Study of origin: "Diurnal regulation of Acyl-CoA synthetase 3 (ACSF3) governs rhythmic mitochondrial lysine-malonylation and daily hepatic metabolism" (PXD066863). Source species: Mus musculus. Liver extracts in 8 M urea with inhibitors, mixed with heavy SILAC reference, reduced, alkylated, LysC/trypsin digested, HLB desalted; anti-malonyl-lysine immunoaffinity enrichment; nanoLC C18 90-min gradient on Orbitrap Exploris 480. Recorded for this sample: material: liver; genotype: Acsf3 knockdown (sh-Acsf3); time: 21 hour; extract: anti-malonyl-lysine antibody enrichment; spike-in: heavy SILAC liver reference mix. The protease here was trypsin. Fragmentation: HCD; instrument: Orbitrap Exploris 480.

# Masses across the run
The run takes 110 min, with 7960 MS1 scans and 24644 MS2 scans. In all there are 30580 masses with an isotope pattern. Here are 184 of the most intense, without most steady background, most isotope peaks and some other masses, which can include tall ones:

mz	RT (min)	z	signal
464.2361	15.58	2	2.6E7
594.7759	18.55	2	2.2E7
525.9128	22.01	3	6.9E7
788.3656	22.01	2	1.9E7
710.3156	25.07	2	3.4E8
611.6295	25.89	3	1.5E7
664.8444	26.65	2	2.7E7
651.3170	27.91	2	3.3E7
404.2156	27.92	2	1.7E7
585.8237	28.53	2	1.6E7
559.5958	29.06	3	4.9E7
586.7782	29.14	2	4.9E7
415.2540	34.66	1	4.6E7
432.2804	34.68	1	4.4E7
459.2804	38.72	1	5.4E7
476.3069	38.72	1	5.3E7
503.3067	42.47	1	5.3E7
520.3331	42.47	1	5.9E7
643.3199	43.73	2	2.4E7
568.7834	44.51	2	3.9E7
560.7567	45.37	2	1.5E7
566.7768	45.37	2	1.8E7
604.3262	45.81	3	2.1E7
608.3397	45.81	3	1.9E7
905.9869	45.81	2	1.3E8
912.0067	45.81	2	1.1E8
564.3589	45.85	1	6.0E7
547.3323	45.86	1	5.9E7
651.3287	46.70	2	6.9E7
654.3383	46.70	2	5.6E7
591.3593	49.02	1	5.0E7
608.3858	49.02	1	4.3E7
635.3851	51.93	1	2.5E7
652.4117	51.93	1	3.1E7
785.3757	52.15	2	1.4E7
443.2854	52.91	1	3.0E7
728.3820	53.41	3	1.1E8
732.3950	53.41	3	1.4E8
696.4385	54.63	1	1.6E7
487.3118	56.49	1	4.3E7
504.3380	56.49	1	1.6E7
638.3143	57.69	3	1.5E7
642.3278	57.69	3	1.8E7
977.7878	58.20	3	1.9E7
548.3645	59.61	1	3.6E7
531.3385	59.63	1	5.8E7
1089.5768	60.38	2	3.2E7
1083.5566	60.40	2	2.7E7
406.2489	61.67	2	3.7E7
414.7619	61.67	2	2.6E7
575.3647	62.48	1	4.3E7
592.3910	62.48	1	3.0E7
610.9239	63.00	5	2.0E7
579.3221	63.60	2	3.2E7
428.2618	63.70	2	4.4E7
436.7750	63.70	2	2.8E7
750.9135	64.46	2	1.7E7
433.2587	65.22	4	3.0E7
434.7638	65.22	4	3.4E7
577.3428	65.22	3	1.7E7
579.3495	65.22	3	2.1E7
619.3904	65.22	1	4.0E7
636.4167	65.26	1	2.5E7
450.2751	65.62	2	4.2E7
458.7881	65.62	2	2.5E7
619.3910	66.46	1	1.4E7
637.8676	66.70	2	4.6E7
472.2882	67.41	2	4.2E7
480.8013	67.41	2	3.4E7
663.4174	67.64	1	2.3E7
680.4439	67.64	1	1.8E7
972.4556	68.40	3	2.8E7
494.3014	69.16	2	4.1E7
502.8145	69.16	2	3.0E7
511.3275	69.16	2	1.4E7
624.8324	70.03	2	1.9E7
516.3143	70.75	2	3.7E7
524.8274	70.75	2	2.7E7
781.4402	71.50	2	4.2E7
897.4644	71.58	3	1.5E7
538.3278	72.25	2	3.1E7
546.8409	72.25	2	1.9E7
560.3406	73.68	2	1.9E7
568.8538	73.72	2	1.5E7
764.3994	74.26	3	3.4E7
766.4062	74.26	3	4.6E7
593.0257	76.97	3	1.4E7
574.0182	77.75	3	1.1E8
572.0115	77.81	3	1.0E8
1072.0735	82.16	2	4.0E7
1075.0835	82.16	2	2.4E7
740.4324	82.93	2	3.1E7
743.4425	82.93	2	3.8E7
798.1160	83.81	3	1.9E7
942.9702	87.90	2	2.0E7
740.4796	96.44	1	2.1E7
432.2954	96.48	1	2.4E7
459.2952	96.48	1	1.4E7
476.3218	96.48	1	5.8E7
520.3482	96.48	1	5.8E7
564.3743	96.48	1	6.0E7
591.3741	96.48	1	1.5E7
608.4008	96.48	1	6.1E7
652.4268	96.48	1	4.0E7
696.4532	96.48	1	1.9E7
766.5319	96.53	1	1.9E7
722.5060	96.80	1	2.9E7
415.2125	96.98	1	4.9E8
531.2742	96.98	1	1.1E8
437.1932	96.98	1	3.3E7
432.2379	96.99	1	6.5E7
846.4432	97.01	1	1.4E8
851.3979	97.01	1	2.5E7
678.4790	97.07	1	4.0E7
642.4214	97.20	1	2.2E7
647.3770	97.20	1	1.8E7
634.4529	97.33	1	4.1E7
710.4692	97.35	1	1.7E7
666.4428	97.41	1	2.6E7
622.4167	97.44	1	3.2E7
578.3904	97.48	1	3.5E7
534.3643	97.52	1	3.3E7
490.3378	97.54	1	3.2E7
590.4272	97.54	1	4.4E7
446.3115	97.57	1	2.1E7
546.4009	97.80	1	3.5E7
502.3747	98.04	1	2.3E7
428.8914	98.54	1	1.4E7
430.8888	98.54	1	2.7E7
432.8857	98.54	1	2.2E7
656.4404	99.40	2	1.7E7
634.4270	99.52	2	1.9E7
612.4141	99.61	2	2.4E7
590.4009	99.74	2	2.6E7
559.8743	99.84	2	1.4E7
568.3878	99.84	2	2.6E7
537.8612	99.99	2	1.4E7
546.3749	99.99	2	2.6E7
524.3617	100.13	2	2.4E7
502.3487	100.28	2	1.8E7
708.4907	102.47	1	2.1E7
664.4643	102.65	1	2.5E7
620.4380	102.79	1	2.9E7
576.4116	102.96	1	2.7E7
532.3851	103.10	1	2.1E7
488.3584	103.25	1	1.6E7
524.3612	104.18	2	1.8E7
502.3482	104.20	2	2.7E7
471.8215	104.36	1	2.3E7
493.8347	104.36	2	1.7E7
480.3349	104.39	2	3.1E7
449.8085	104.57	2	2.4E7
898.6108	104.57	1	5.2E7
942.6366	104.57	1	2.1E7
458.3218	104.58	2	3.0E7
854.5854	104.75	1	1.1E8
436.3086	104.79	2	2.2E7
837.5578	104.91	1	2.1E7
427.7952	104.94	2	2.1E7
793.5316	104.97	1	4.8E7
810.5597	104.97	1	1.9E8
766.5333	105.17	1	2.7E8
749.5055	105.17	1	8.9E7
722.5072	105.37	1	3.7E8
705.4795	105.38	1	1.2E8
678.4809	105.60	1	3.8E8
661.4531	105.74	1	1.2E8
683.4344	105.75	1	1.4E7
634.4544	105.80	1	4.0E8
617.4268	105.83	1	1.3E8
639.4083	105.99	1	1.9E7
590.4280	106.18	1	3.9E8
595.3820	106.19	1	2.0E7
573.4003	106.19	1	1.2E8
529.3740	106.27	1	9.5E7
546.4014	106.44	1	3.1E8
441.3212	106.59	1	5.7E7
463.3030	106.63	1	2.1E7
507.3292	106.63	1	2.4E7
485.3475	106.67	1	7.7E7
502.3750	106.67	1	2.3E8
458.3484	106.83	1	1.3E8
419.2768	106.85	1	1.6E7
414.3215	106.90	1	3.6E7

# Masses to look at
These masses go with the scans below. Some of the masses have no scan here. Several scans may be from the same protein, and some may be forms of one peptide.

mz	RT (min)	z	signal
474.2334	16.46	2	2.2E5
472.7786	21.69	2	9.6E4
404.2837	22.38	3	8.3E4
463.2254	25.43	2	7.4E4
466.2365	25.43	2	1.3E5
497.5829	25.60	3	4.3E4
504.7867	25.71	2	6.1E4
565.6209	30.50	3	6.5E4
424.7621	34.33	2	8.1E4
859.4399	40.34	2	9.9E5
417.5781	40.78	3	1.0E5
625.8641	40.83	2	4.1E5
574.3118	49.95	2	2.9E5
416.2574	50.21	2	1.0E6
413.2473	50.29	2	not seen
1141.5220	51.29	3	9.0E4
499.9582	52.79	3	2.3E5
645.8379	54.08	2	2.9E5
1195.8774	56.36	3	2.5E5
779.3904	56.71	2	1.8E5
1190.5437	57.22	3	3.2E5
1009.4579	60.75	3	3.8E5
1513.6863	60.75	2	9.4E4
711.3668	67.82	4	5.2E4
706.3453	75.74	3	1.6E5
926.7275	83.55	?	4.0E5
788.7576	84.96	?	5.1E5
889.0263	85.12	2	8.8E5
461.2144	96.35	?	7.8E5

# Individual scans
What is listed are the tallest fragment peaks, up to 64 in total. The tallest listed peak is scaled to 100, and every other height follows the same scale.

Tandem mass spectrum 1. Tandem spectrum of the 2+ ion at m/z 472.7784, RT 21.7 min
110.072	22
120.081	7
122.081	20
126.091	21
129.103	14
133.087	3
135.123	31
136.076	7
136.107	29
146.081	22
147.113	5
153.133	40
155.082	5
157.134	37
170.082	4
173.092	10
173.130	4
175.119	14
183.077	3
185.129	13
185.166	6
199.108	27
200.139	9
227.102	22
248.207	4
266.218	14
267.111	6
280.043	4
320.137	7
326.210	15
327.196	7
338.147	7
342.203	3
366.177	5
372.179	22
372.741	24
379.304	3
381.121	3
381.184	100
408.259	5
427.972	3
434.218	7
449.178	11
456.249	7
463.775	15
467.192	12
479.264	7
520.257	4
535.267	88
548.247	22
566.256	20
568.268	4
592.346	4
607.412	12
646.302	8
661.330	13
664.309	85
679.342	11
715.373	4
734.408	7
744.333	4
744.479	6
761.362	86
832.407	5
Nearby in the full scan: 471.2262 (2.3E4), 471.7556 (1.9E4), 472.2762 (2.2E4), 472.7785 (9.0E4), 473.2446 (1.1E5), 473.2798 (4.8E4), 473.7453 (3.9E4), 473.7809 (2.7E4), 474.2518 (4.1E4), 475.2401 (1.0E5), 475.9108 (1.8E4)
Ion assignments:
- 153.133: y1
- 266.218: y2
- 379.304: y3
- 607.412: y5
- 744.479: y6
- 372.741: y6++
- 408.259: y7++
- 338.147: b3
- 467.192: b4
- 566.256: b5
- 679.342: b6
- 135.123: y1-H2O
- 136.107: y1-NH3
- 248.207: y2-H2O
- 183.077: b2-H2O
- 320.137: b3-H2O
- 449.178: b4-H2O
- 548.247: b5-H2O
- 661.330: b6-H2O
- 173.092: a2
- 463.775: p-H2O++
- 342.203: int(EVI)
- 366.177: int(HEV)
- 479.264: int(HEVI)
- 110.072: imm H
Best hit: EAHEVILK(+6.02)
Chance of being right: 99%
Close rivals: none
Source protein: Glutathione S-transferase theta-1 (Gstt1, Q64471)

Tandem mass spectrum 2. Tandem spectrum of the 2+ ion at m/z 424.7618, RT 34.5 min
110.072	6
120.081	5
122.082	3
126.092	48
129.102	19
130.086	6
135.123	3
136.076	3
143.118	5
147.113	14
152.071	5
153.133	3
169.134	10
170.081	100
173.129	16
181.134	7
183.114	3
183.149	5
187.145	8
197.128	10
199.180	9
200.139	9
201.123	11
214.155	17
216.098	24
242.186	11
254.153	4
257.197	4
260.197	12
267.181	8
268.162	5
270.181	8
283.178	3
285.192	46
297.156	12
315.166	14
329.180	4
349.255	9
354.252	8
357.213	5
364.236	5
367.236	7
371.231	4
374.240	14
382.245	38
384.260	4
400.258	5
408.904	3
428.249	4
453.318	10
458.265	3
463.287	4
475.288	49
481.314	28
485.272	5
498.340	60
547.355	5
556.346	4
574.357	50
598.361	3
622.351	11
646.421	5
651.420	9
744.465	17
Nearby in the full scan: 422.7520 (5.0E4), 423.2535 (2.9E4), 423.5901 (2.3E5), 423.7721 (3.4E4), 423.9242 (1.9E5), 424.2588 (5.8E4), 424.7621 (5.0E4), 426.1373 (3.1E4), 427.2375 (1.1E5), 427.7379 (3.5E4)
Ion assignments: no assignments
Best hit: unknown

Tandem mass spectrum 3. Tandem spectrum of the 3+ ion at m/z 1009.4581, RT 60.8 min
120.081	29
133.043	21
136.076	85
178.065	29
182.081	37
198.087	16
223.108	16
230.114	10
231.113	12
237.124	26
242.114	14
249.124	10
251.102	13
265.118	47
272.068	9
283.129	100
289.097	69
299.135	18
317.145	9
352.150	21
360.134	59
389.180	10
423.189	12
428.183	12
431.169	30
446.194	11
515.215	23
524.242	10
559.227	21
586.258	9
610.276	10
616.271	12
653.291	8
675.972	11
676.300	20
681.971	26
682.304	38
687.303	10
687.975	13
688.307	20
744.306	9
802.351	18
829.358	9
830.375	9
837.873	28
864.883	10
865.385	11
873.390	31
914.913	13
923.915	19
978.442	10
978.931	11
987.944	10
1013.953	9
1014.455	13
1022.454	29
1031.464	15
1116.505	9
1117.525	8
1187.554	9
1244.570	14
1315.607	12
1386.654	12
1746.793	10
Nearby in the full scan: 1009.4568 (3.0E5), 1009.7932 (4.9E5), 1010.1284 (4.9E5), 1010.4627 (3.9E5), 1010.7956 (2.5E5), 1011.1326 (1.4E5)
Ion assignments:
- 182.081: y1
- 283.129: y2
- 446.194: y3
- 289.097: b2
- 360.134: b3
- 431.169: b4
- 559.227: b5
- 744.306: b7
- 1244.570: b11
- 802.351: b16++
- 837.873: b17++
- 873.390: b18++
- 923.915: b19++
- 987.944: b20++
- 1031.464: b21++
- 265.118: y2-H2O
- 428.183: y3-H2O
- 515.215: y4-H2O
- 586.258: y5-H2O
- 687.303: y6-H2O
- 272.068: b2-NH3
- 829.358: b17-NH3++
- 864.883: b18-NH3++
- 914.913: b19-H2O++
- 978.931: b20-H2O++
- 1022.454: b21-H2O++
- 133.043: a1
- 223.108: int(SY-CO)
- 230.114: int(TQ)
- 231.113: int(FT-H2O)
- 249.124: int(FT)
- 251.102: int(SY)
- 299.135: int(TQS-H2O)
- 317.145: int(TQS)
- 352.150: int(SYT)
- 423.189: int(TASY)
- 120.081: imm F
- 136.076: imm Y
- 865.385: b18-NH3++ isotope
Best hit: C(+57.02)QAAQGQYVHTGSSGAAATQSLFTASYTY
Chance of being right: 99%
Close rivals: none
Source protein: Fructose-bisphosphate aldolase B (Aldob, Q91Y97)

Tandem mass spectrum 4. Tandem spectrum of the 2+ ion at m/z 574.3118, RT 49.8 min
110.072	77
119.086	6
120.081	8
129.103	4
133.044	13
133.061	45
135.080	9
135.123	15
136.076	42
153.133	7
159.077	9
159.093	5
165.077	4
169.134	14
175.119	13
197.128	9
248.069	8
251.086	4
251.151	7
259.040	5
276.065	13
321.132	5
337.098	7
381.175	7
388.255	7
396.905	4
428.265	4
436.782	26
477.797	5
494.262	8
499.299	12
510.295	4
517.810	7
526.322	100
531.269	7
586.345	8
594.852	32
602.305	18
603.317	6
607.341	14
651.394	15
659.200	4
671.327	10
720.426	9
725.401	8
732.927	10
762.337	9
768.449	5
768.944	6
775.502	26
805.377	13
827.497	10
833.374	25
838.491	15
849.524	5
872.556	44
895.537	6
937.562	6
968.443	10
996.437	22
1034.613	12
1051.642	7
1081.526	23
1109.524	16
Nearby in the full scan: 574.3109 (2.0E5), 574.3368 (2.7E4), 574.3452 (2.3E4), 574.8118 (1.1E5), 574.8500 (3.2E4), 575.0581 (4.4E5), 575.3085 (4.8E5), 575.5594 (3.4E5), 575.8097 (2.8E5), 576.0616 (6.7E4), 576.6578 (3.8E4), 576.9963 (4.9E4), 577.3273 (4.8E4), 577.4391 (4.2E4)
Ion assignments:
- 153.133: y1
- 775.502: y7
- 388.255: y7++
- 872.556: y8
- 436.782: y8++
- 276.065: b2
- 135.123: y1-H2O
- 428.265: y8-NH3++
- 248.069: a2
- 133.044: imm C(cam)
Best hit: DC(+57.02)PPADLIIK(+6.02)
Chance of being right: 35%
Close rivals: anything else, probability 65%
Source protein: Glutathione S-transferase theta-1 (Gstt1, Q64471), if the peptide is right

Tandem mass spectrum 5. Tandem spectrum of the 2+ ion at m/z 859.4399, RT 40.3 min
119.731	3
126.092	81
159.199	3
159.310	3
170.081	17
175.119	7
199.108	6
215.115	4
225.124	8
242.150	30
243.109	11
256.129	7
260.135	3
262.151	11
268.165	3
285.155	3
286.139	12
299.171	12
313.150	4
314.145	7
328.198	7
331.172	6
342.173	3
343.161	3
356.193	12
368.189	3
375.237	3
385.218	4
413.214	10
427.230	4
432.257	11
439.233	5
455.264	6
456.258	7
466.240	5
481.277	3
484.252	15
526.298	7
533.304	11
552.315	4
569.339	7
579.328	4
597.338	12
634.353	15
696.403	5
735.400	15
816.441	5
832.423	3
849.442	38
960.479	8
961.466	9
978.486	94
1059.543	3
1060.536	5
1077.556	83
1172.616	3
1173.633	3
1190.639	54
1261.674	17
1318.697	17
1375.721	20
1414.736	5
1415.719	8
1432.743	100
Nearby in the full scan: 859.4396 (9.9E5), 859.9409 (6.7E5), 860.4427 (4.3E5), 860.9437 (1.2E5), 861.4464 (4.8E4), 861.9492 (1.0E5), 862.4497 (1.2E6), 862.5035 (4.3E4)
Ion assignments:
- 175.119: y1
- 262.151: y2
- 375.237: y3
- 432.257: y4
- 533.304: y5
- 634.353: y6
- 735.400: y7
- 849.442: y8
- 978.486: y9
- 1077.556: y10
- 1190.639: y11
- 1261.674: y12
- 1318.697: y13
- 1375.721: y14
- 1432.743: y15
- 286.139: b2
- 343.161: b3
- 832.423: y8-NH3
- 960.479: y9-H2O
- 961.466: y9-NH3
- 1059.543: y10-H2O
- 1060.536: y10-NH3
- 1414.736: y15-H2O
- 1415.719: y15-NH3
- 242.150: int(GAL)
- 243.109: int(GGGA)
- 299.171: int(GGAL)
Best hit: AK(+86.00)GGGALVENTTTGLSR
Chance of being right: 99%
Close rivals: none
Source protein: N-acetyltaurine hydrolase (Pter, Q60866)

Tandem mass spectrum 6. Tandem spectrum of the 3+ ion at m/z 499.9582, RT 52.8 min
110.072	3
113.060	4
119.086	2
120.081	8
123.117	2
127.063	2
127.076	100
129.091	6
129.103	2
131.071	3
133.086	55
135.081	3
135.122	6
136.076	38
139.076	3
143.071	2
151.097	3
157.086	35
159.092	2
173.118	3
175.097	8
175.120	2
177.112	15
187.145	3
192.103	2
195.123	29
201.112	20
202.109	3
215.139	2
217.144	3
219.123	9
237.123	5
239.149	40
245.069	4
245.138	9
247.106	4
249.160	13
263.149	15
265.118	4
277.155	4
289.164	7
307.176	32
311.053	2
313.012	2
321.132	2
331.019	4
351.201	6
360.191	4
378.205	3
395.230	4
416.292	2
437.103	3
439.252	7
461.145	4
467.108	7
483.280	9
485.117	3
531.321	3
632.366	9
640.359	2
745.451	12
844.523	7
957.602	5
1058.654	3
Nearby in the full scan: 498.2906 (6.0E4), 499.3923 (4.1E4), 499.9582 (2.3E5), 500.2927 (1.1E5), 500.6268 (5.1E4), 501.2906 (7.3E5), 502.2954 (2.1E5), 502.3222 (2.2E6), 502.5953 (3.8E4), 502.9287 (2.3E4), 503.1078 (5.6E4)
Ion assignments:
- 416.292: y3
- 531.321: y4
- 632.366: y5
- 745.451: y6
- 844.523: y7
- 957.602: y8
- 1058.654: y9
- 277.155: b2
- 135.122: y1-H2O
- 249.160: a2
- 136.076: imm Y
Best hit: YLYTLVITDK(+6.02)EK(+6.02)
Chance of being right: 95%
Close rivals: none
Source protein: Large ribosomal subunit protein eL38 (Rpl38, Q9JJI8)

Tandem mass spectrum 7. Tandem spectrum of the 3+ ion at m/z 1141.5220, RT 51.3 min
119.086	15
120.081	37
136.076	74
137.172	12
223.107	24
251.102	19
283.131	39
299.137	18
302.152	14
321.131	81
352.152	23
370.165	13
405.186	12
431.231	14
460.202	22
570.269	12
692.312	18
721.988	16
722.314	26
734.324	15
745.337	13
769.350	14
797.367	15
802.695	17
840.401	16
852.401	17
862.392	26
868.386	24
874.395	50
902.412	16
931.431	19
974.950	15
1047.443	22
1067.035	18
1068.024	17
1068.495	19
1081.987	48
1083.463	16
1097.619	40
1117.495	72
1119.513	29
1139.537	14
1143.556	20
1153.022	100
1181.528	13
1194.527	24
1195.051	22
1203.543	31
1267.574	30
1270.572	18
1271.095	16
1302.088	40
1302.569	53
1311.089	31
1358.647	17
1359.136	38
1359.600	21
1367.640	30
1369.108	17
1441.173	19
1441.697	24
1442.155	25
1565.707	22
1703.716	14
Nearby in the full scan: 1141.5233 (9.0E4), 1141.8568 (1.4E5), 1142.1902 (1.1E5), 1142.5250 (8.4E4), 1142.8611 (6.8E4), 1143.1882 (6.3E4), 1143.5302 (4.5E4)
Ion assignments:
- 283.131: y2
- 370.165: y3
- 460.202: b8++
- 1565.707: b14
- 902.412: b16++
- 1081.987: b21++
- 1117.495: b22++
- 1153.022: b23++
- 1203.543: b24++
- 1267.574: b25++
- 1311.089: b26++
- 1367.640: b27++
- 1441.173: b28++
- 352.152: y3-H2O
- 1194.527: b24-H2O++
- 1195.051: b24-NH3++
- 1302.088: b26-H2O++
- 1302.569: b26-NH3++
- 1358.647: b27-H2O++
- 1359.136: b27-NH3++
- 223.107: int(SY-CO)
- 251.102: int(SY)
- 120.081: imm F
- 136.076: imm Y
Best hit: RAM(+15.99)ANC(+57.02)QAAQGQYVHTGSSGAAATQSLFTASYT
Chance of being right: 90%
Close rivals: none
Source protein: Fructose-bisphosphate aldolase B (Aldob, Q91Y97)

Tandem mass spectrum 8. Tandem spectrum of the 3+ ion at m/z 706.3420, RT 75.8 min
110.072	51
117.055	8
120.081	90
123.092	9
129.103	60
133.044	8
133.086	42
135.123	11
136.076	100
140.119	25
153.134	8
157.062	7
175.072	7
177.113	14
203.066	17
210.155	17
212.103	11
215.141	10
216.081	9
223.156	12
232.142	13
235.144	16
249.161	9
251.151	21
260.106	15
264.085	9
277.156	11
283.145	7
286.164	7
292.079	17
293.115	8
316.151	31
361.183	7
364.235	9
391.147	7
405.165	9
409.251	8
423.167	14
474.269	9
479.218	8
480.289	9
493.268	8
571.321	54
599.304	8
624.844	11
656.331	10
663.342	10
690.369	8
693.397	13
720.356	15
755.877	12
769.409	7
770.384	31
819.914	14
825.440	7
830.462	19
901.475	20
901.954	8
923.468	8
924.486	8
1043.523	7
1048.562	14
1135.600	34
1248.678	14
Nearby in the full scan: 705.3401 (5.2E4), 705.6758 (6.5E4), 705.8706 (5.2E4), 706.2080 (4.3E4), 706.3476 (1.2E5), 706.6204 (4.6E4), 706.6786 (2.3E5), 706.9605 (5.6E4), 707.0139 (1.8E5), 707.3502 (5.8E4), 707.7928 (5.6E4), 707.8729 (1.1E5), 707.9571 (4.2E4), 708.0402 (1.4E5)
Ion assignments:
- 153.134: y1
- 210.155: y2
- 409.251: y4
- 480.289: y5
- 693.397: y7
- 830.462: y8
- 1048.562: y10
- 1135.600: y11
- 1248.678: y12
- 624.844: y12++
- 690.369: y13++
- 770.384: y14++
- 819.914: y15++
- 203.066: b2
- 316.151: b3
- 479.218: b4
- 135.123: y1-H2O
- 175.072: a2
- 249.161: int(IY-CO)
- 260.106: int(VC(+57.02))
- 264.085: int(C(+57.02)M-CO)
- 277.156: int(IY)
- 292.079: int(C(+57.02)M)
- 391.147: int(VC(+57.02)M)
- 405.165: int(C(+57.02)MI)
- 110.072: imm H
- 120.081: imm F
- 133.044: imm C(cam)
- 136.076: imm Y
Best hit: SDIYVC(+57.02)MISFAHNVAAQGK(+6.02)
Chance of being right: 90%
Close rivals: none
Source protein: Rab GDP dissociation inhibitor beta (Gdi2, Q61598)

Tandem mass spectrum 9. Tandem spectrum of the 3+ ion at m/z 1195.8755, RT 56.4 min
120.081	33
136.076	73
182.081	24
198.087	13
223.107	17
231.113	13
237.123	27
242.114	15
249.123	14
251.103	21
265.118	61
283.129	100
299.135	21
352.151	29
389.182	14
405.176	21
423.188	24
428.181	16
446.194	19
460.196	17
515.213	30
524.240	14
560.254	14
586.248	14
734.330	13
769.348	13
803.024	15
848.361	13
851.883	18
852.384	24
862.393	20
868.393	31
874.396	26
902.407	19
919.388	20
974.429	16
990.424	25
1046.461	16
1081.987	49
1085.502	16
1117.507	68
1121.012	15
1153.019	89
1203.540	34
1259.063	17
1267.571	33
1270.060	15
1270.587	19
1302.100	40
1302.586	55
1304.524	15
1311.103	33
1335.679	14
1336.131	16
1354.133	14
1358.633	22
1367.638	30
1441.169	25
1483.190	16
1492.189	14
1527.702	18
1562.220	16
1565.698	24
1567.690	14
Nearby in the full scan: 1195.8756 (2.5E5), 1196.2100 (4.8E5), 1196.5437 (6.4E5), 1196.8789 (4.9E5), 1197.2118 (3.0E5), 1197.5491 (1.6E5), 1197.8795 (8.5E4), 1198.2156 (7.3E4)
Against scan 7, this peptide measures about 163.06 Da heavier. The peaks in common include scan 7's b21++, b22++, b23++, b24++, b25++, b26++, b27++ and b28++. Shifted by that mass: scan 7's y2 to 446.194 (y3 here).
Ion assignments:
- 182.081: y1
- 283.129: y2
- 446.194: y3
- 852.384: y7
- 560.254: b5
- 848.361: b7
- 919.388: b8
- 460.196: b8++
- 990.424: b9
- 1565.698: b14
- 851.883: b15++
- 902.407: b16++
- 974.429: b18++
- 1046.461: b20++
- 1081.987: b21++
- 1117.507: b22++
- 1153.019: b23++
- 1203.540: b24++
- 1267.571: b25++
- 1311.103: b26++
- 1367.638: b27++
- 1441.169: b28++
- 265.118: y2-H2O
- 428.181: y3-H2O
- 515.213: y4-H2O
- 586.248: y5-H2O
- 1259.063: b25-NH3++
- 1302.100: b26-H2O++
- 1302.586: b26-NH3++
- 1358.633: b27-H2O++
- 1483.190: b29-NH3++
- 1562.220: b31-NH3++
- 223.107: int(SY-CO)
- 231.113: int(FT-H2O)
- 249.123: int(FT)
- 251.103: int(SY)
- 352.151: int(SYT)
- 423.188: int(TASY)
- 120.081: imm F
- 136.076: imm Y
Best hit: RAM(+15.99)ANC(+57.02)QAAQGQYVHTGSSGAAATQSLFTASYTY
Chance of being right: 99%
Close rivals: none
Source protein: Fructose-bisphosphate aldolase B (Aldob, Q91Y97)

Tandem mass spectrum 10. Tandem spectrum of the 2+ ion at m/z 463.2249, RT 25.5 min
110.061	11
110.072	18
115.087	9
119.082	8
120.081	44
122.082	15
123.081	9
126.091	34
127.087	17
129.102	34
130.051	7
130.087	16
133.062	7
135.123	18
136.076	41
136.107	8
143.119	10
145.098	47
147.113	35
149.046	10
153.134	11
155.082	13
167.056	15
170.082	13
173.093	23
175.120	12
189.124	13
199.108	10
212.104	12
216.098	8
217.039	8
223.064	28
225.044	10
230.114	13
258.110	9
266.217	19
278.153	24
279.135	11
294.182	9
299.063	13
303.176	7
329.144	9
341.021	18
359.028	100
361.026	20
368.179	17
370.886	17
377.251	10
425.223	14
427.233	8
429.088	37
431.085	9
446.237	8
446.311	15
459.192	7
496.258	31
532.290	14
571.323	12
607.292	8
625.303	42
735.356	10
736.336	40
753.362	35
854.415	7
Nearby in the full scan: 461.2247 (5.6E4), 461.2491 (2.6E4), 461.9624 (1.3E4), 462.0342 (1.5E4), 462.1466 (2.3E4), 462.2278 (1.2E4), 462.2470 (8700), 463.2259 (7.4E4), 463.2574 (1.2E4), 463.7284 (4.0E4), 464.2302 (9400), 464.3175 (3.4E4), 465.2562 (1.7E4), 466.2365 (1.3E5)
Ion assignments:
- 147.113: y1
- 278.153: y2
- 425.223: y3
- 496.258: y4
- 625.303: y5
- 753.362: y6
- 854.415: y7
- 173.093: b2
- 129.102: y1-H2O
- 130.087: y1-NH3
- 607.292: y5-H2O
- 735.356: y6-H2O
- 736.336: y6-NH3
- 368.179: y6-H2O++
- 155.082: b2-H2O
- 145.098: a2
- 329.144: int(QEA)
- 120.081: imm F
Best hit: ATQEAFMK
Chance of being right: 99%
Close rivals: none
Source protein: Fructose-bisphosphate aldolase B (Aldob, Q91Y97)

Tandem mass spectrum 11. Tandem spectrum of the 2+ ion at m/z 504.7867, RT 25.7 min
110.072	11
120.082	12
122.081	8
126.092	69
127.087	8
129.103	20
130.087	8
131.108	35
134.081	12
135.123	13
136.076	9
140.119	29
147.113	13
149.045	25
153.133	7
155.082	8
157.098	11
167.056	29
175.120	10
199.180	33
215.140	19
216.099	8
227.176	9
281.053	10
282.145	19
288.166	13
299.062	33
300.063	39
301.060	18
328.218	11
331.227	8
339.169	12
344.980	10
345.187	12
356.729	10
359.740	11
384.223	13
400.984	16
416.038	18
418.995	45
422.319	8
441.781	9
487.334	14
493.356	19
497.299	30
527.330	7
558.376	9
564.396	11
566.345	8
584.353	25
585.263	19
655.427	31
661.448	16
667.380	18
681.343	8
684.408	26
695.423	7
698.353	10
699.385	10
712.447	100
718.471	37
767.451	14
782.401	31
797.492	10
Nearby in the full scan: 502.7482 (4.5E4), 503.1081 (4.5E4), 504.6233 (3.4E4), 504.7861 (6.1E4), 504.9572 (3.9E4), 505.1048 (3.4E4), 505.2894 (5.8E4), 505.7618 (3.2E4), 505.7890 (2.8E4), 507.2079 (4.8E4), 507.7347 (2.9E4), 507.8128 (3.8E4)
Ion assignments:
- 153.133: y1
- 782.401: y7
- 227.176: b2
- 135.123: y1-H2O
- 199.180: a2
Best hit: LITEDVQGK(+6.02)
Chance of being right: 40%
Close rivals: anything else, probability 60%
Source protein: Small ribosomal subunit protein eS1 (Rps3a, P97351), if the peptide is right

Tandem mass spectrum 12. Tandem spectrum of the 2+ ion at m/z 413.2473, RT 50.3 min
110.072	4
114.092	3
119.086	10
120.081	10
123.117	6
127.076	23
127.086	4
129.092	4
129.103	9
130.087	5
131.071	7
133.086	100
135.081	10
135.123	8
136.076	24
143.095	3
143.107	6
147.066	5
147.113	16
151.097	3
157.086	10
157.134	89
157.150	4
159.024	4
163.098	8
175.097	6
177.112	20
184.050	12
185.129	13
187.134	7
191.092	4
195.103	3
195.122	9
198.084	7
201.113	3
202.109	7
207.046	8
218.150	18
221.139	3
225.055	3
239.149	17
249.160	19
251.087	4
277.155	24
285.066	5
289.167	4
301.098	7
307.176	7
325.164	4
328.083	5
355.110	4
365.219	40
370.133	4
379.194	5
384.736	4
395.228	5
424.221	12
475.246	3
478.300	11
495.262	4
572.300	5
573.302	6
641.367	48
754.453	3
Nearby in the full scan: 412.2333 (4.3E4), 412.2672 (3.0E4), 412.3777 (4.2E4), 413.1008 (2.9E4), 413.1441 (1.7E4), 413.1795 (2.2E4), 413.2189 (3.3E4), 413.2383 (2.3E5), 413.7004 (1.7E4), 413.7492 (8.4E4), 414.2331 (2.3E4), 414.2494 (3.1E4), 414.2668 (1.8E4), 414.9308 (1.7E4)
Ion assignments:
- 147.113: y1
- 218.150: y2
- 365.219: y3
- 478.300: y4
- 641.367: y5
- 754.453: y6
- 185.129: b2
- 129.103: y1-H2O
- 130.087: y1-NH3
- 157.134: a2
- 424.221: int(YIF)
- 495.262: int(YIFA)
- 120.081: imm F
- 136.076: imm Y
Best hit: AIYIFAK
Chance of being right: 99%
Close rivals: none
Source protein: Glutathione S-transferase theta-1 (Gstt1, Q64471)

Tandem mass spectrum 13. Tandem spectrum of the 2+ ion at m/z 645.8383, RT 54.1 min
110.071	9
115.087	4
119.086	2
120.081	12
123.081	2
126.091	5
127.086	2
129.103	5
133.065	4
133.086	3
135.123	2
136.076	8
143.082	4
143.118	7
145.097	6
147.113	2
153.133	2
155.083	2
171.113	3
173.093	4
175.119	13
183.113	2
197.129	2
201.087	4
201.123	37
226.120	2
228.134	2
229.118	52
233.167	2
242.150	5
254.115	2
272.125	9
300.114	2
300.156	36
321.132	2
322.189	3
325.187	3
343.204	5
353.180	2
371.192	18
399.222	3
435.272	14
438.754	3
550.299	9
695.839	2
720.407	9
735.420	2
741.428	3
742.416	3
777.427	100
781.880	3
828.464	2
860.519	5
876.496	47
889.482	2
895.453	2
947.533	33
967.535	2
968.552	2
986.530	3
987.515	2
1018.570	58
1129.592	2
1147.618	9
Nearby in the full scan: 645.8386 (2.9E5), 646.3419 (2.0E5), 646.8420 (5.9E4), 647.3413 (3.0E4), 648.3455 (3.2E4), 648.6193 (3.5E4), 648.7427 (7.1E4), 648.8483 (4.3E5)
Ion assignments:
- 175.119: y1
- 322.189: y2
- 435.272: y3
- 550.299: y4
- 229.118: b2
- 300.156: b3
- 371.192: b4
- 353.180: b4-H2O
- 201.123: a2
- 228.134: int(AVG)
- 242.150: int(AAV)
- 254.115: int(EAA-H2O)
- 272.125: int(EAA)
- 120.081: imm F
Best hit: VEAAVGK(+86.00)DLFR
Chance of being right: 85%
Close rivals: anything else, probability 15%
Source protein: Glutathione S-transferase theta-1 (Gstt1, Q64471)

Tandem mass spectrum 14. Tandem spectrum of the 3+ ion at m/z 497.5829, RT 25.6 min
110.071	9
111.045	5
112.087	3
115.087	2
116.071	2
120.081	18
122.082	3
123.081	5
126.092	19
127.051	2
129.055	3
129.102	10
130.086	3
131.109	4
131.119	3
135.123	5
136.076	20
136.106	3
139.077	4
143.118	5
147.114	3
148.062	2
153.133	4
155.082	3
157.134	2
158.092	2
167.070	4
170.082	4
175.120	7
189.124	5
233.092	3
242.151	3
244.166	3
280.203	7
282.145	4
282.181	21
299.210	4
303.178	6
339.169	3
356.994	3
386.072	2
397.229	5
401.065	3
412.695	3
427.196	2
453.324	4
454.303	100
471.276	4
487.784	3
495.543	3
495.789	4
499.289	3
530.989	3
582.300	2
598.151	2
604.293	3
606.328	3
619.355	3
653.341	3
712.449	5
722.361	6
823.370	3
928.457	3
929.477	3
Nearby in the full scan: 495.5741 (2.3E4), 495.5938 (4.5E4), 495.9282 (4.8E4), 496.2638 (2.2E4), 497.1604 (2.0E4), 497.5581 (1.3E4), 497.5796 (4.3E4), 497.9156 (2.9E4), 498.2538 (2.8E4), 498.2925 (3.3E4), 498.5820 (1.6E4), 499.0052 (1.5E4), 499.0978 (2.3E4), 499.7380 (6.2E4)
Ion assignments: no assignments
Best hit: not identified

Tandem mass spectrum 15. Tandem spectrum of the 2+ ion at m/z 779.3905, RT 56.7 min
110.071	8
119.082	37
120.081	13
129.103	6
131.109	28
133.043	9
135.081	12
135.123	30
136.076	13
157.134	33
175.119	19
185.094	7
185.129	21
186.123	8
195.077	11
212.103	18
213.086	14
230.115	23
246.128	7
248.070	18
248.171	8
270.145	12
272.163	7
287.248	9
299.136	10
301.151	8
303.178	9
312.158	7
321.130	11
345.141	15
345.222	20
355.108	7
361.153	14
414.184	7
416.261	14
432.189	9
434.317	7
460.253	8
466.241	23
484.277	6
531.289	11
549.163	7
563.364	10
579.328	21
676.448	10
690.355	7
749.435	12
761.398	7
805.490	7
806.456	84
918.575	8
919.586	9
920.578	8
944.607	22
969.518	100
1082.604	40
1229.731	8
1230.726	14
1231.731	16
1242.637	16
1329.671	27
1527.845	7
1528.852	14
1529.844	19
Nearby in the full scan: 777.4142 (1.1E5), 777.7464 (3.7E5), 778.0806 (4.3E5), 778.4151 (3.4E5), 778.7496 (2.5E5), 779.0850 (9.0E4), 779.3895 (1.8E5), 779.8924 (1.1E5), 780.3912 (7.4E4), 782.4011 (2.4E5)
Ion assignments:
- 175.119: y1
- 303.178: y2
- 466.241: y3
- 579.328: y4
- 185.129: b2
- 272.163: b3
- 432.189: b4
- 414.184: b4-H2O
- 157.134: a2
- 133.043: imm C(cam)
- 136.076: imm Y
Best hit: ALSC(+57.02)LYGK(+86.00)IYQR
Chance of being right: 99%
Close rivals: none
Source protein: Kynurenine--oxoglutarate transaminase 3 (Kyat3, Q71RI9)

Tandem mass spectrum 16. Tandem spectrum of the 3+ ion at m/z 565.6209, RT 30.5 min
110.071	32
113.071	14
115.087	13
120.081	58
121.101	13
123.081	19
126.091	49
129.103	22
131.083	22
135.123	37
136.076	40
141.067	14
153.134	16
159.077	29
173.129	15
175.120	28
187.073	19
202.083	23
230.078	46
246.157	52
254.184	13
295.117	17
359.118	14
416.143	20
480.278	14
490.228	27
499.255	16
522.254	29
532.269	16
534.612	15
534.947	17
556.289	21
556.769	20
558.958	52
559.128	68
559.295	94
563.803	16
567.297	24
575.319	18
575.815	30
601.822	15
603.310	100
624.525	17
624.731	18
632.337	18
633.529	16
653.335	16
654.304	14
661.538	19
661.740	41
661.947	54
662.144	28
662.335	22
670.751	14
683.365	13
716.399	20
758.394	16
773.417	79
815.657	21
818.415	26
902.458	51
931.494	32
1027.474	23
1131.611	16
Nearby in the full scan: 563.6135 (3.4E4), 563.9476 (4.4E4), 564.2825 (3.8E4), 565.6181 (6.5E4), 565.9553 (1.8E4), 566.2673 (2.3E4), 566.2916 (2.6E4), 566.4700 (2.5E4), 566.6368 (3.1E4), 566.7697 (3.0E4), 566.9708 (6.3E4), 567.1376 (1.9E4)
Ion assignments:
- 153.134: y1
- 254.184: y2
- 480.278: y4
- 818.415: y7
- 931.494: y8
- 1131.611: y10
- 601.822: y11++
- 683.365: y12++
- 159.077: b2
- 135.123: y1-H2O
- 141.067: b2-H2O
- 131.083: a2
- 110.071: imm H
- 136.076: imm Y
Best hit: ASGNYATVISHNPETK(+6.02)
Chance of being right: 95%
Close rivals: none
Source protein: Large ribosomal subunit protein uL2 (Rpl8, P62918)

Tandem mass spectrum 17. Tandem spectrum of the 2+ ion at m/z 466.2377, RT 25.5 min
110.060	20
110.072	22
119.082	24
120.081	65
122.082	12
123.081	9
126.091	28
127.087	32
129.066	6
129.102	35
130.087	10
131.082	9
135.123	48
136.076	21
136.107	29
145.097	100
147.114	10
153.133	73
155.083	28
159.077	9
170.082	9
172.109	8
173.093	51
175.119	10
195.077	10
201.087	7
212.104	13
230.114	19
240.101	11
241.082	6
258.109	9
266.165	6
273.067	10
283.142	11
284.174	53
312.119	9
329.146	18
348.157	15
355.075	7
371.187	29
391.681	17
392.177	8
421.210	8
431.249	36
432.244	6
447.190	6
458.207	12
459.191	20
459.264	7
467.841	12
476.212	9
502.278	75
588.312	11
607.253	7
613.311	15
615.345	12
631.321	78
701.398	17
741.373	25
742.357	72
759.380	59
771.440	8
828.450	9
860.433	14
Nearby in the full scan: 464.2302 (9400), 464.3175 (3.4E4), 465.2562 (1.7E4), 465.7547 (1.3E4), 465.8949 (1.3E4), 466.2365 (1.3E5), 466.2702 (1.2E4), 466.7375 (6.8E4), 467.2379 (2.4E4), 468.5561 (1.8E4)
Against scan 10, this peptide measures about 6.03 Da heavier. The peaks in common include scan 10's b2. Moved by the same mass: that scan's y1 to 153.133, y2 to 284.174, y3 to 431.249, y4 to 502.278, y5 to 631.321.
Ion assignments:
- 153.133: y1
- 284.174: y2
- 431.249: y3
- 502.278: y4
- 631.321: y5
- 759.380: y6
- 860.433: y7
- 173.093: b2
- 135.123: y1-H2O
- 136.107: y1-NH3
- 266.165: y2-H2O
- 613.311: y5-H2O
- 741.373: y6-H2O
- 742.357: y6-NH3
- 371.187: y6-H2O++
- 155.083: b2-H2O
- 283.142: b3-H2O
- 145.097: a2
- 201.087: int(EA)
- 212.104: int(TQ-H2O)
- 230.114: int(TQ)
- 240.101: int(QE-H2O)
- 258.109: int(QE)
- 329.146: int(QEA)
- 348.157: int(EAF)
- 476.212: int(QEAF)
- 120.081: imm F
Best hit: ATQEAFMK(+6.02)
Chance of being right: 99%
Close rivals: none
Source protein: Fructose-bisphosphate aldolase B (Aldob, Q91Y97)

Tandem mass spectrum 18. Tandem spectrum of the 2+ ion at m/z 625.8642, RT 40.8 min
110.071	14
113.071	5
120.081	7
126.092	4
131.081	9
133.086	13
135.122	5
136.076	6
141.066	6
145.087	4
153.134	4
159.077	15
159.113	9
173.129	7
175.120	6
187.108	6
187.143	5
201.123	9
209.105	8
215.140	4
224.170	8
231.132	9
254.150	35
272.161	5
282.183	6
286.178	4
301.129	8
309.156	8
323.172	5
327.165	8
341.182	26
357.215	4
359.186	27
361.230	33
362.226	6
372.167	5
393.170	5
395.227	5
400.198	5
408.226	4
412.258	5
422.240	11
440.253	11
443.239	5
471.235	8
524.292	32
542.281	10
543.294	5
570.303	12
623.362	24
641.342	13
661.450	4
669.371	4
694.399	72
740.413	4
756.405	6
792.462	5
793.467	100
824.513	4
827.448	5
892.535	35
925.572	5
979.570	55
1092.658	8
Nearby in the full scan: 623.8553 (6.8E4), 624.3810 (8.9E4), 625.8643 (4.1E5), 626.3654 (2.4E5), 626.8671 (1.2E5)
Ion assignments:
- 153.134: y1
- 224.170: y2
- 361.230: y3
- 524.292: y4
- 623.362: y5
- 694.399: y6
- 793.467: y7
- 892.535: y8
- 979.570: y9
- 1092.658: y10
- 159.077: b2
- 272.161: b3
- 135.122: y1-H2O
- 141.066: b2-H2O
- 254.150: b3-H2O
- 341.182: b4-H2O
- 440.253: b5-H2O
- 131.081: a2
- 159.113: int(SV-CO)
- 173.129: int(LS-CO)
- 187.108: int(SV)
- 187.143: int(TL-CO)
- 201.123: int(LS)
- 209.105: int(HA)
- 215.140: int(TL)
- 286.178: int(SVV)
- 301.129: int(YH)
- 357.215: int(SVVA)
- 372.167: int(YHA)
- 400.198: int(VYH)
- 471.235: int(AVYH)
- 110.071: imm H
- 136.076: imm Y
Best hit: GTLSVVAVYHAK(+6.02)
Chance of being right: 99%
Close rivals: none
Source protein: Complement C3 (C3, P01027)

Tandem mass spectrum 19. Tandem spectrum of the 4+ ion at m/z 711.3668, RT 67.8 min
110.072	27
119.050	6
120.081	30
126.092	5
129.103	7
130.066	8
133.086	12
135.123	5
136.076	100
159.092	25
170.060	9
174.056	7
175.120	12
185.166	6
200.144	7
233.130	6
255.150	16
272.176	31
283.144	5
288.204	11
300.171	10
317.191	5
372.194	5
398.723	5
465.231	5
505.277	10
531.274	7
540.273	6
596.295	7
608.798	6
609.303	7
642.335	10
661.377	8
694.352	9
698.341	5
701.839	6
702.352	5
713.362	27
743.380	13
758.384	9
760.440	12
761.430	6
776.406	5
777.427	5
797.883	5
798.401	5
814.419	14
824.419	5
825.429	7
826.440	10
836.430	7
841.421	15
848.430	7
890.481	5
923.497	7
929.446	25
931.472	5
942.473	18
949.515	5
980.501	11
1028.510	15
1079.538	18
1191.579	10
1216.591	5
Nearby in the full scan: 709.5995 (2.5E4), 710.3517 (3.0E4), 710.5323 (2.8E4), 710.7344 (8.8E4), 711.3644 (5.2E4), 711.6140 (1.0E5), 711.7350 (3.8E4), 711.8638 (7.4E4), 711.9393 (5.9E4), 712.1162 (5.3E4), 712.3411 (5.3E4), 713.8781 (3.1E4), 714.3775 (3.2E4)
Ion assignments:
- 175.120: y1
- 505.277: y5
- 642.335: y6
- 743.380: y7
- 372.194: y7++
- 814.419: y8
- 929.446: y9
- 465.231: y9++
- 1028.510: y10
- 1191.579: y11
- 596.295: y11++
- 698.341: y13++
- 797.883: y16++
- 848.430: y25+++
- 300.171: b2
- 826.440: b16++
- 272.176: a2
- 110.072: imm H
- 120.081: imm F
- 136.076: imm Y
- 159.092: imm W
Best hit: WLAEQTGVHIIAGAGFYVDATHSAATR
Chance of being right: 90%
Close rivals: none
Source protein: N-acetyltaurine hydrolase (Pter, Q60866)

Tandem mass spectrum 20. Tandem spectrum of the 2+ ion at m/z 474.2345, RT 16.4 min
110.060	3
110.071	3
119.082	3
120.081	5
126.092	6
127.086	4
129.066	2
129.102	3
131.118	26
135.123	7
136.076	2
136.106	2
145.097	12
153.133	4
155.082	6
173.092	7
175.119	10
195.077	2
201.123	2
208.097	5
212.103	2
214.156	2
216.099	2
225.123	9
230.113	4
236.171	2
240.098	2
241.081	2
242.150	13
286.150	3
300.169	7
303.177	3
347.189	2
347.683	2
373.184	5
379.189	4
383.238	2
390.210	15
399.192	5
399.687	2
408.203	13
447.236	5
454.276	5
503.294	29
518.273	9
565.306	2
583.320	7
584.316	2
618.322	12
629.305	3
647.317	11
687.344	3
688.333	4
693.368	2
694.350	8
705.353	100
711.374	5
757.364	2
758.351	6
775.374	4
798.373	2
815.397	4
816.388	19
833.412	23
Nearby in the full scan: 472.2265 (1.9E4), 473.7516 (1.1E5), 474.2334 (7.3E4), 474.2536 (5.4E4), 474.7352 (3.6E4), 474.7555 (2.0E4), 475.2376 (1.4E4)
Compared with scan 17, this peptide measures about 15.99 Da heavier. The peaks in common include scan 17's b2 and y1. Shifted by that mass: that scan's y2 to 300.169, y3 to 447.236, y4 to 518.273, y5 to 647.317, y6 to 775.374.
Ion assignments:
- 153.133: y1
- 300.169: y2
- 447.236: y3
- 518.273: y4
- 647.317: y5
- 775.374: y6
- 173.092: b2
- 135.123: y1-H2O
- 136.106: y1-NH3
- 236.171: y2-CH4SO
- 383.238: y3-CH4SO
- 454.276: y4-CH4SO
- 583.320: y5-CH4SO
- 629.305: y5-H2O
- 711.374: y6-CH4SO
- 757.364: y6-H2O
- 758.351: y6-NH3
- 379.189: y6-H2O++
- 155.082: b2-H2O
- 145.097: a2
- 120.081: imm F
Best hit: ATQEAFM(+15.99)K(+6.02)
Chance of being right: 99%
Close rivals: none
Source protein: Fructose-bisphosphate aldolase B (Aldob, Q91Y97)

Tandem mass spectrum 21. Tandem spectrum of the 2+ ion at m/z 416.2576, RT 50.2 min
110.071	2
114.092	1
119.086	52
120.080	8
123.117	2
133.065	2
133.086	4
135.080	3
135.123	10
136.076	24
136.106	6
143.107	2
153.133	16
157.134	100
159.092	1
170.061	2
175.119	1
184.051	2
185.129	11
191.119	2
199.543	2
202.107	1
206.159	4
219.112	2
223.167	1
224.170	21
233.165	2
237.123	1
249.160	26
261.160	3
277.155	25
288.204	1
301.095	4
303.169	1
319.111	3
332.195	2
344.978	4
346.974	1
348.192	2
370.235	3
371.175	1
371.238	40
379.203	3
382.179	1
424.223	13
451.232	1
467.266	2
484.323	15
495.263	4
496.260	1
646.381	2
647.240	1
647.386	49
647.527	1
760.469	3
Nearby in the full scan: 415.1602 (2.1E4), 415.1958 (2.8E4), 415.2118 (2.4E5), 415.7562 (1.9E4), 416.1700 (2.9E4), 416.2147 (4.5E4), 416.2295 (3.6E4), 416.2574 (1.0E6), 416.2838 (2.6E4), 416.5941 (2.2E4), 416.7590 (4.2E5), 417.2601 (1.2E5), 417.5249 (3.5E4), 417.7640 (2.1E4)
Against scan 12, the neutral mass is about 6.02 Da heavier. The peaks in common include scan 12's b2. Shifted by that mass: that scan's y1 to 153.133, y2 to 224.170, y3 to 371.238, y4 to 484.323, y5 to 647.386.
Ion assignments:
- 153.133: y1
- 224.170: y2
- 371.238: y3
- 484.323: y4
- 647.386: y5
- 760.469: y6
- 185.129: b2
- 348.192: b3
- 135.123: y1-H2O
- 136.106: y1-NH3
- 206.159: y2-H2O
- 157.134: a2
- 191.119: int(FA-CO)
- 219.112: int(FA)
- 233.165: int(IF-CO)
- 249.160: int(IY-CO)
- 261.160: int(IF)
- 277.155: int(IY)
- 332.195: int(IFA)
- 424.223: int(YIF)
- 495.263: int(YIFA)
- 120.080: imm F
- 136.076: imm Y
Best hit: AIYIFAK(+6.02)
Chance of being right: 99%
Close rivals: none
Source protein: Glutathione S-transferase theta-1 (Gstt1, Q64471)

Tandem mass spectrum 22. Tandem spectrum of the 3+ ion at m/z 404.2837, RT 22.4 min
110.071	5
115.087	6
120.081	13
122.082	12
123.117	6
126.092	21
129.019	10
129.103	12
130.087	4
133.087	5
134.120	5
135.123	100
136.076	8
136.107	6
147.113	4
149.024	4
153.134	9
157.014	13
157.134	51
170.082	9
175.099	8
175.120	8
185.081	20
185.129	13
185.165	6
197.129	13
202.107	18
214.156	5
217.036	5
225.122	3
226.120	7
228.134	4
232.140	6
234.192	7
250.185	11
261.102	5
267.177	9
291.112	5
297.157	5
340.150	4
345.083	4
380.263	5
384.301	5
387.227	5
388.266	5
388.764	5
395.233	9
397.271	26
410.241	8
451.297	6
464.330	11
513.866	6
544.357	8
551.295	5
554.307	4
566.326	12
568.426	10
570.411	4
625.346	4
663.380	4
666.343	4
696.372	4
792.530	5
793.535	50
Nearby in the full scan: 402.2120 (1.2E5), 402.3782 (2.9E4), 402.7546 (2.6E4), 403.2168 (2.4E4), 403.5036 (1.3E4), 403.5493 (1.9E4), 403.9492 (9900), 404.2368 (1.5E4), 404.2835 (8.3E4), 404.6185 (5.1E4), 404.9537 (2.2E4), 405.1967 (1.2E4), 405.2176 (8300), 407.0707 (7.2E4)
Ion assignments:
- 153.134: y1
- 250.185: y2
- 384.301: y3
- 568.426: y5
- 793.535: y7
- 397.271: y7++
- 464.330: y8++
- 513.866: y9++
- 570.411: y10++
- 185.129: b2
- 135.123: y1-H2O
- 136.107: y1-NH3
- 388.764: y7-NH3++
- 157.134: a2
- 297.157: int(PQA)
- 410.241: int(PQAI)
- 544.357: int(PQAIK(+6.02))
Best hit: ALVK(+6.02)PQAIK(+6.02)PK(+6.02)
Chance of being right: 99%
Close rivals: none
Source protein: Large ribosomal subunit protein eL29 (Rpl29, P47915)

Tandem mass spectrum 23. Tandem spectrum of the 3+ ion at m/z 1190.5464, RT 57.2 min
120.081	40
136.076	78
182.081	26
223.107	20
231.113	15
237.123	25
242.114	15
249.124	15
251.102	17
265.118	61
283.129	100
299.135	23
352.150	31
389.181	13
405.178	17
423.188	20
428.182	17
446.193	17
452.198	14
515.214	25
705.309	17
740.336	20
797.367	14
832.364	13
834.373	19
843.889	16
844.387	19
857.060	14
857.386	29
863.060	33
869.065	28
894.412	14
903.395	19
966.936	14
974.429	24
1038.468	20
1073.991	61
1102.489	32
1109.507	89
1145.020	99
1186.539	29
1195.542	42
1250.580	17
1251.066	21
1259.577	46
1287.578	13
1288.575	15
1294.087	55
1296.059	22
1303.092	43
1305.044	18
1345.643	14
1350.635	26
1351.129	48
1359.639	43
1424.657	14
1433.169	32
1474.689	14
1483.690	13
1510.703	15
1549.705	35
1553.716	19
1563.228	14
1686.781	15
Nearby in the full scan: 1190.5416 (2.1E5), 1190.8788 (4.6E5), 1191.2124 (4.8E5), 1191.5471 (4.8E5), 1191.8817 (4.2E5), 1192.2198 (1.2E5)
Compared with scan 9, this peptide measures about 15.99 Da lighter. Shared peaks include that scan's y1, y2 and y3. Shifted by that mass, divided by the ion's charge: that scan's b7 to 832.364, b8 to 903.395, b8++ to 452.198, b9 to 974.429, b14 to 1549.705.
Ion assignments:
- 182.081: y1
- 283.129: y2
- 446.193: y3
- 705.309: y6
- 832.364: b7
- 903.395: b8
- 452.198: b8++
- 974.429: b9
- 1102.489: b10
- 1287.578: b12
- 1549.705: b14
- 1686.781: b15
- 843.889: b15++
- 894.412: b16++
- 1038.468: b20++
- 1073.991: b21++
- 1109.507: b22++
- 1145.020: b23++
- 1195.542: b24++
- 1259.577: b25++
- 1303.092: b26++
- 1359.639: b27++
- 1433.169: b28++
- 1483.690: b29++
- 265.118: y2-H2O
- 428.182: y3-H2O
- 515.214: y4-H2O
- 834.373: y7-H2O
- 1186.539: b24-H2O++
- 1250.580: b25-H2O++
- 1251.066: b25-NH3++
- 1294.087: b26-H2O++
- 1350.635: b27-H2O++
- 1351.129: b27-NH3++
- 1424.657: b28-NH3++
- 1474.689: b29-H2O++
- 1510.703: b30-NH3++
- 1553.716: b31-H2O++
- 223.107: int(SY-CO)
- 231.113: int(FT-H2O)
- 249.124: int(FT)
- 251.102: int(SY)
- 352.150: int(SYT)
- 423.188: int(TASY)
- 120.081: imm F
- 136.076: imm Y
- 844.387: b15++ isotope
- 1288.575: b12 isotope
Best hit: RAMANC(+57.02)QAAQGQYVHTGSSGAAATQSLFTASYTY
Chance of being right: 99%
Close rivals: none
Source protein: Fructose-bisphosphate aldolase B (Aldob, Q91Y97)

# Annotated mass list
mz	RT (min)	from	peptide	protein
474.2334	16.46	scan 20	ATQEAFM(+15.99)K(+6.02)	Aldob
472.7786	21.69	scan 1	EAHEVILK(+6.02)	Gstt1
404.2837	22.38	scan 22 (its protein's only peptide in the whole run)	ALVK(+6.02)PQAIK(+6.02)PK(+6.02)	Rpl29 (rests on one peptide)
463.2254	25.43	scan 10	ATQEAFMK	Aldob
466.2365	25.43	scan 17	ATQEAFMK(+6.02)	Aldob
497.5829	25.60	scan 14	unknown	-
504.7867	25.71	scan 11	LITEDVQGK(+6.02) (only a guess)	Rps3a, if the peptide is right
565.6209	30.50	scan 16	ASGNYATVISHNPETK(+6.02)	Rpl8
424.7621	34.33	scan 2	unknown	-
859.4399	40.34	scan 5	AK(+86.00)GGGALVENTTTGLSR	Pter
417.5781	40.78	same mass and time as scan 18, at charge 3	GTLSVVAVYHAK(+6.02)	C3
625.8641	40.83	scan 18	GTLSVVAVYHAK(+6.02)	C3
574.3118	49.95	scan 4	DC(+57.02)PPADLIIK(+6.02) (only a guess)	Gstt1, if the peptide is right
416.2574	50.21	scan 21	AIYIFAK(+6.02)	Gstt1
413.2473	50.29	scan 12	AIYIFAK	Gstt1
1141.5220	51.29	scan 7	RAM(+15.99)ANC(+57.02)QAAQGQYVHTGSSGAAATQSLFTASYT	Aldob
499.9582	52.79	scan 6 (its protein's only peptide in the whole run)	YLYTLVITDK(+6.02)EK(+6.02)	Rpl38 (rests on one peptide)
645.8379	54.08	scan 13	VEAAVGK(+86.00)DLFR	Gstt1
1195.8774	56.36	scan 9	RAM(+15.99)ANC(+57.02)QAAQGQYVHTGSSGAAATQSLFTASYTY	Aldob
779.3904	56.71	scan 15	ALSC(+57.02)LYGK(+86.00)IYQR	Kyat3
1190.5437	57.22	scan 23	RAMANC(+57.02)QAAQGQYVHTGSSGAAATQSLFTASYTY	Aldob
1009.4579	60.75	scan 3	C(+57.02)QAAQGQYVHTGSSGAAATQSLFTASYTY	Aldob
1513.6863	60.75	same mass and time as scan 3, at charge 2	C(+57.02)QAAQGQYVHTGSSGAAATQSLFTASYTY	Aldob
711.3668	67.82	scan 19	WLAEQTGVHIIAGAGFYVDATHSAATR	Pter
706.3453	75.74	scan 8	SDIYVC(+57.02)MISFAHNVAAQGK(+6.02)	Gdi2
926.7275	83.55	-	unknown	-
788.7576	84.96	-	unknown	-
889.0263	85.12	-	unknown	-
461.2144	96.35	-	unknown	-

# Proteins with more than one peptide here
- Scans 1, 12, 13 and 21: 3 peptides of Glutathione S-transferase theta-1 (Gstt1, Q64471). These scans cover residues 16-22 and 198-216 of its 240 residues. Scan 4 may belong here too.
- Scans 3, 7, 9, 10, 17, 20 and 23: 4 peptides of Fructose-bisphosphate aldolase B (Aldob, Q91Y97). These scans cover residues 323-364 of its 364 residues.
- Scans 5 and 19: 2 peptides of N-acetyltaurine hydrolase (Pter, Q60866). These scans cover residues 89-105 and 112-138 of its 349 residues.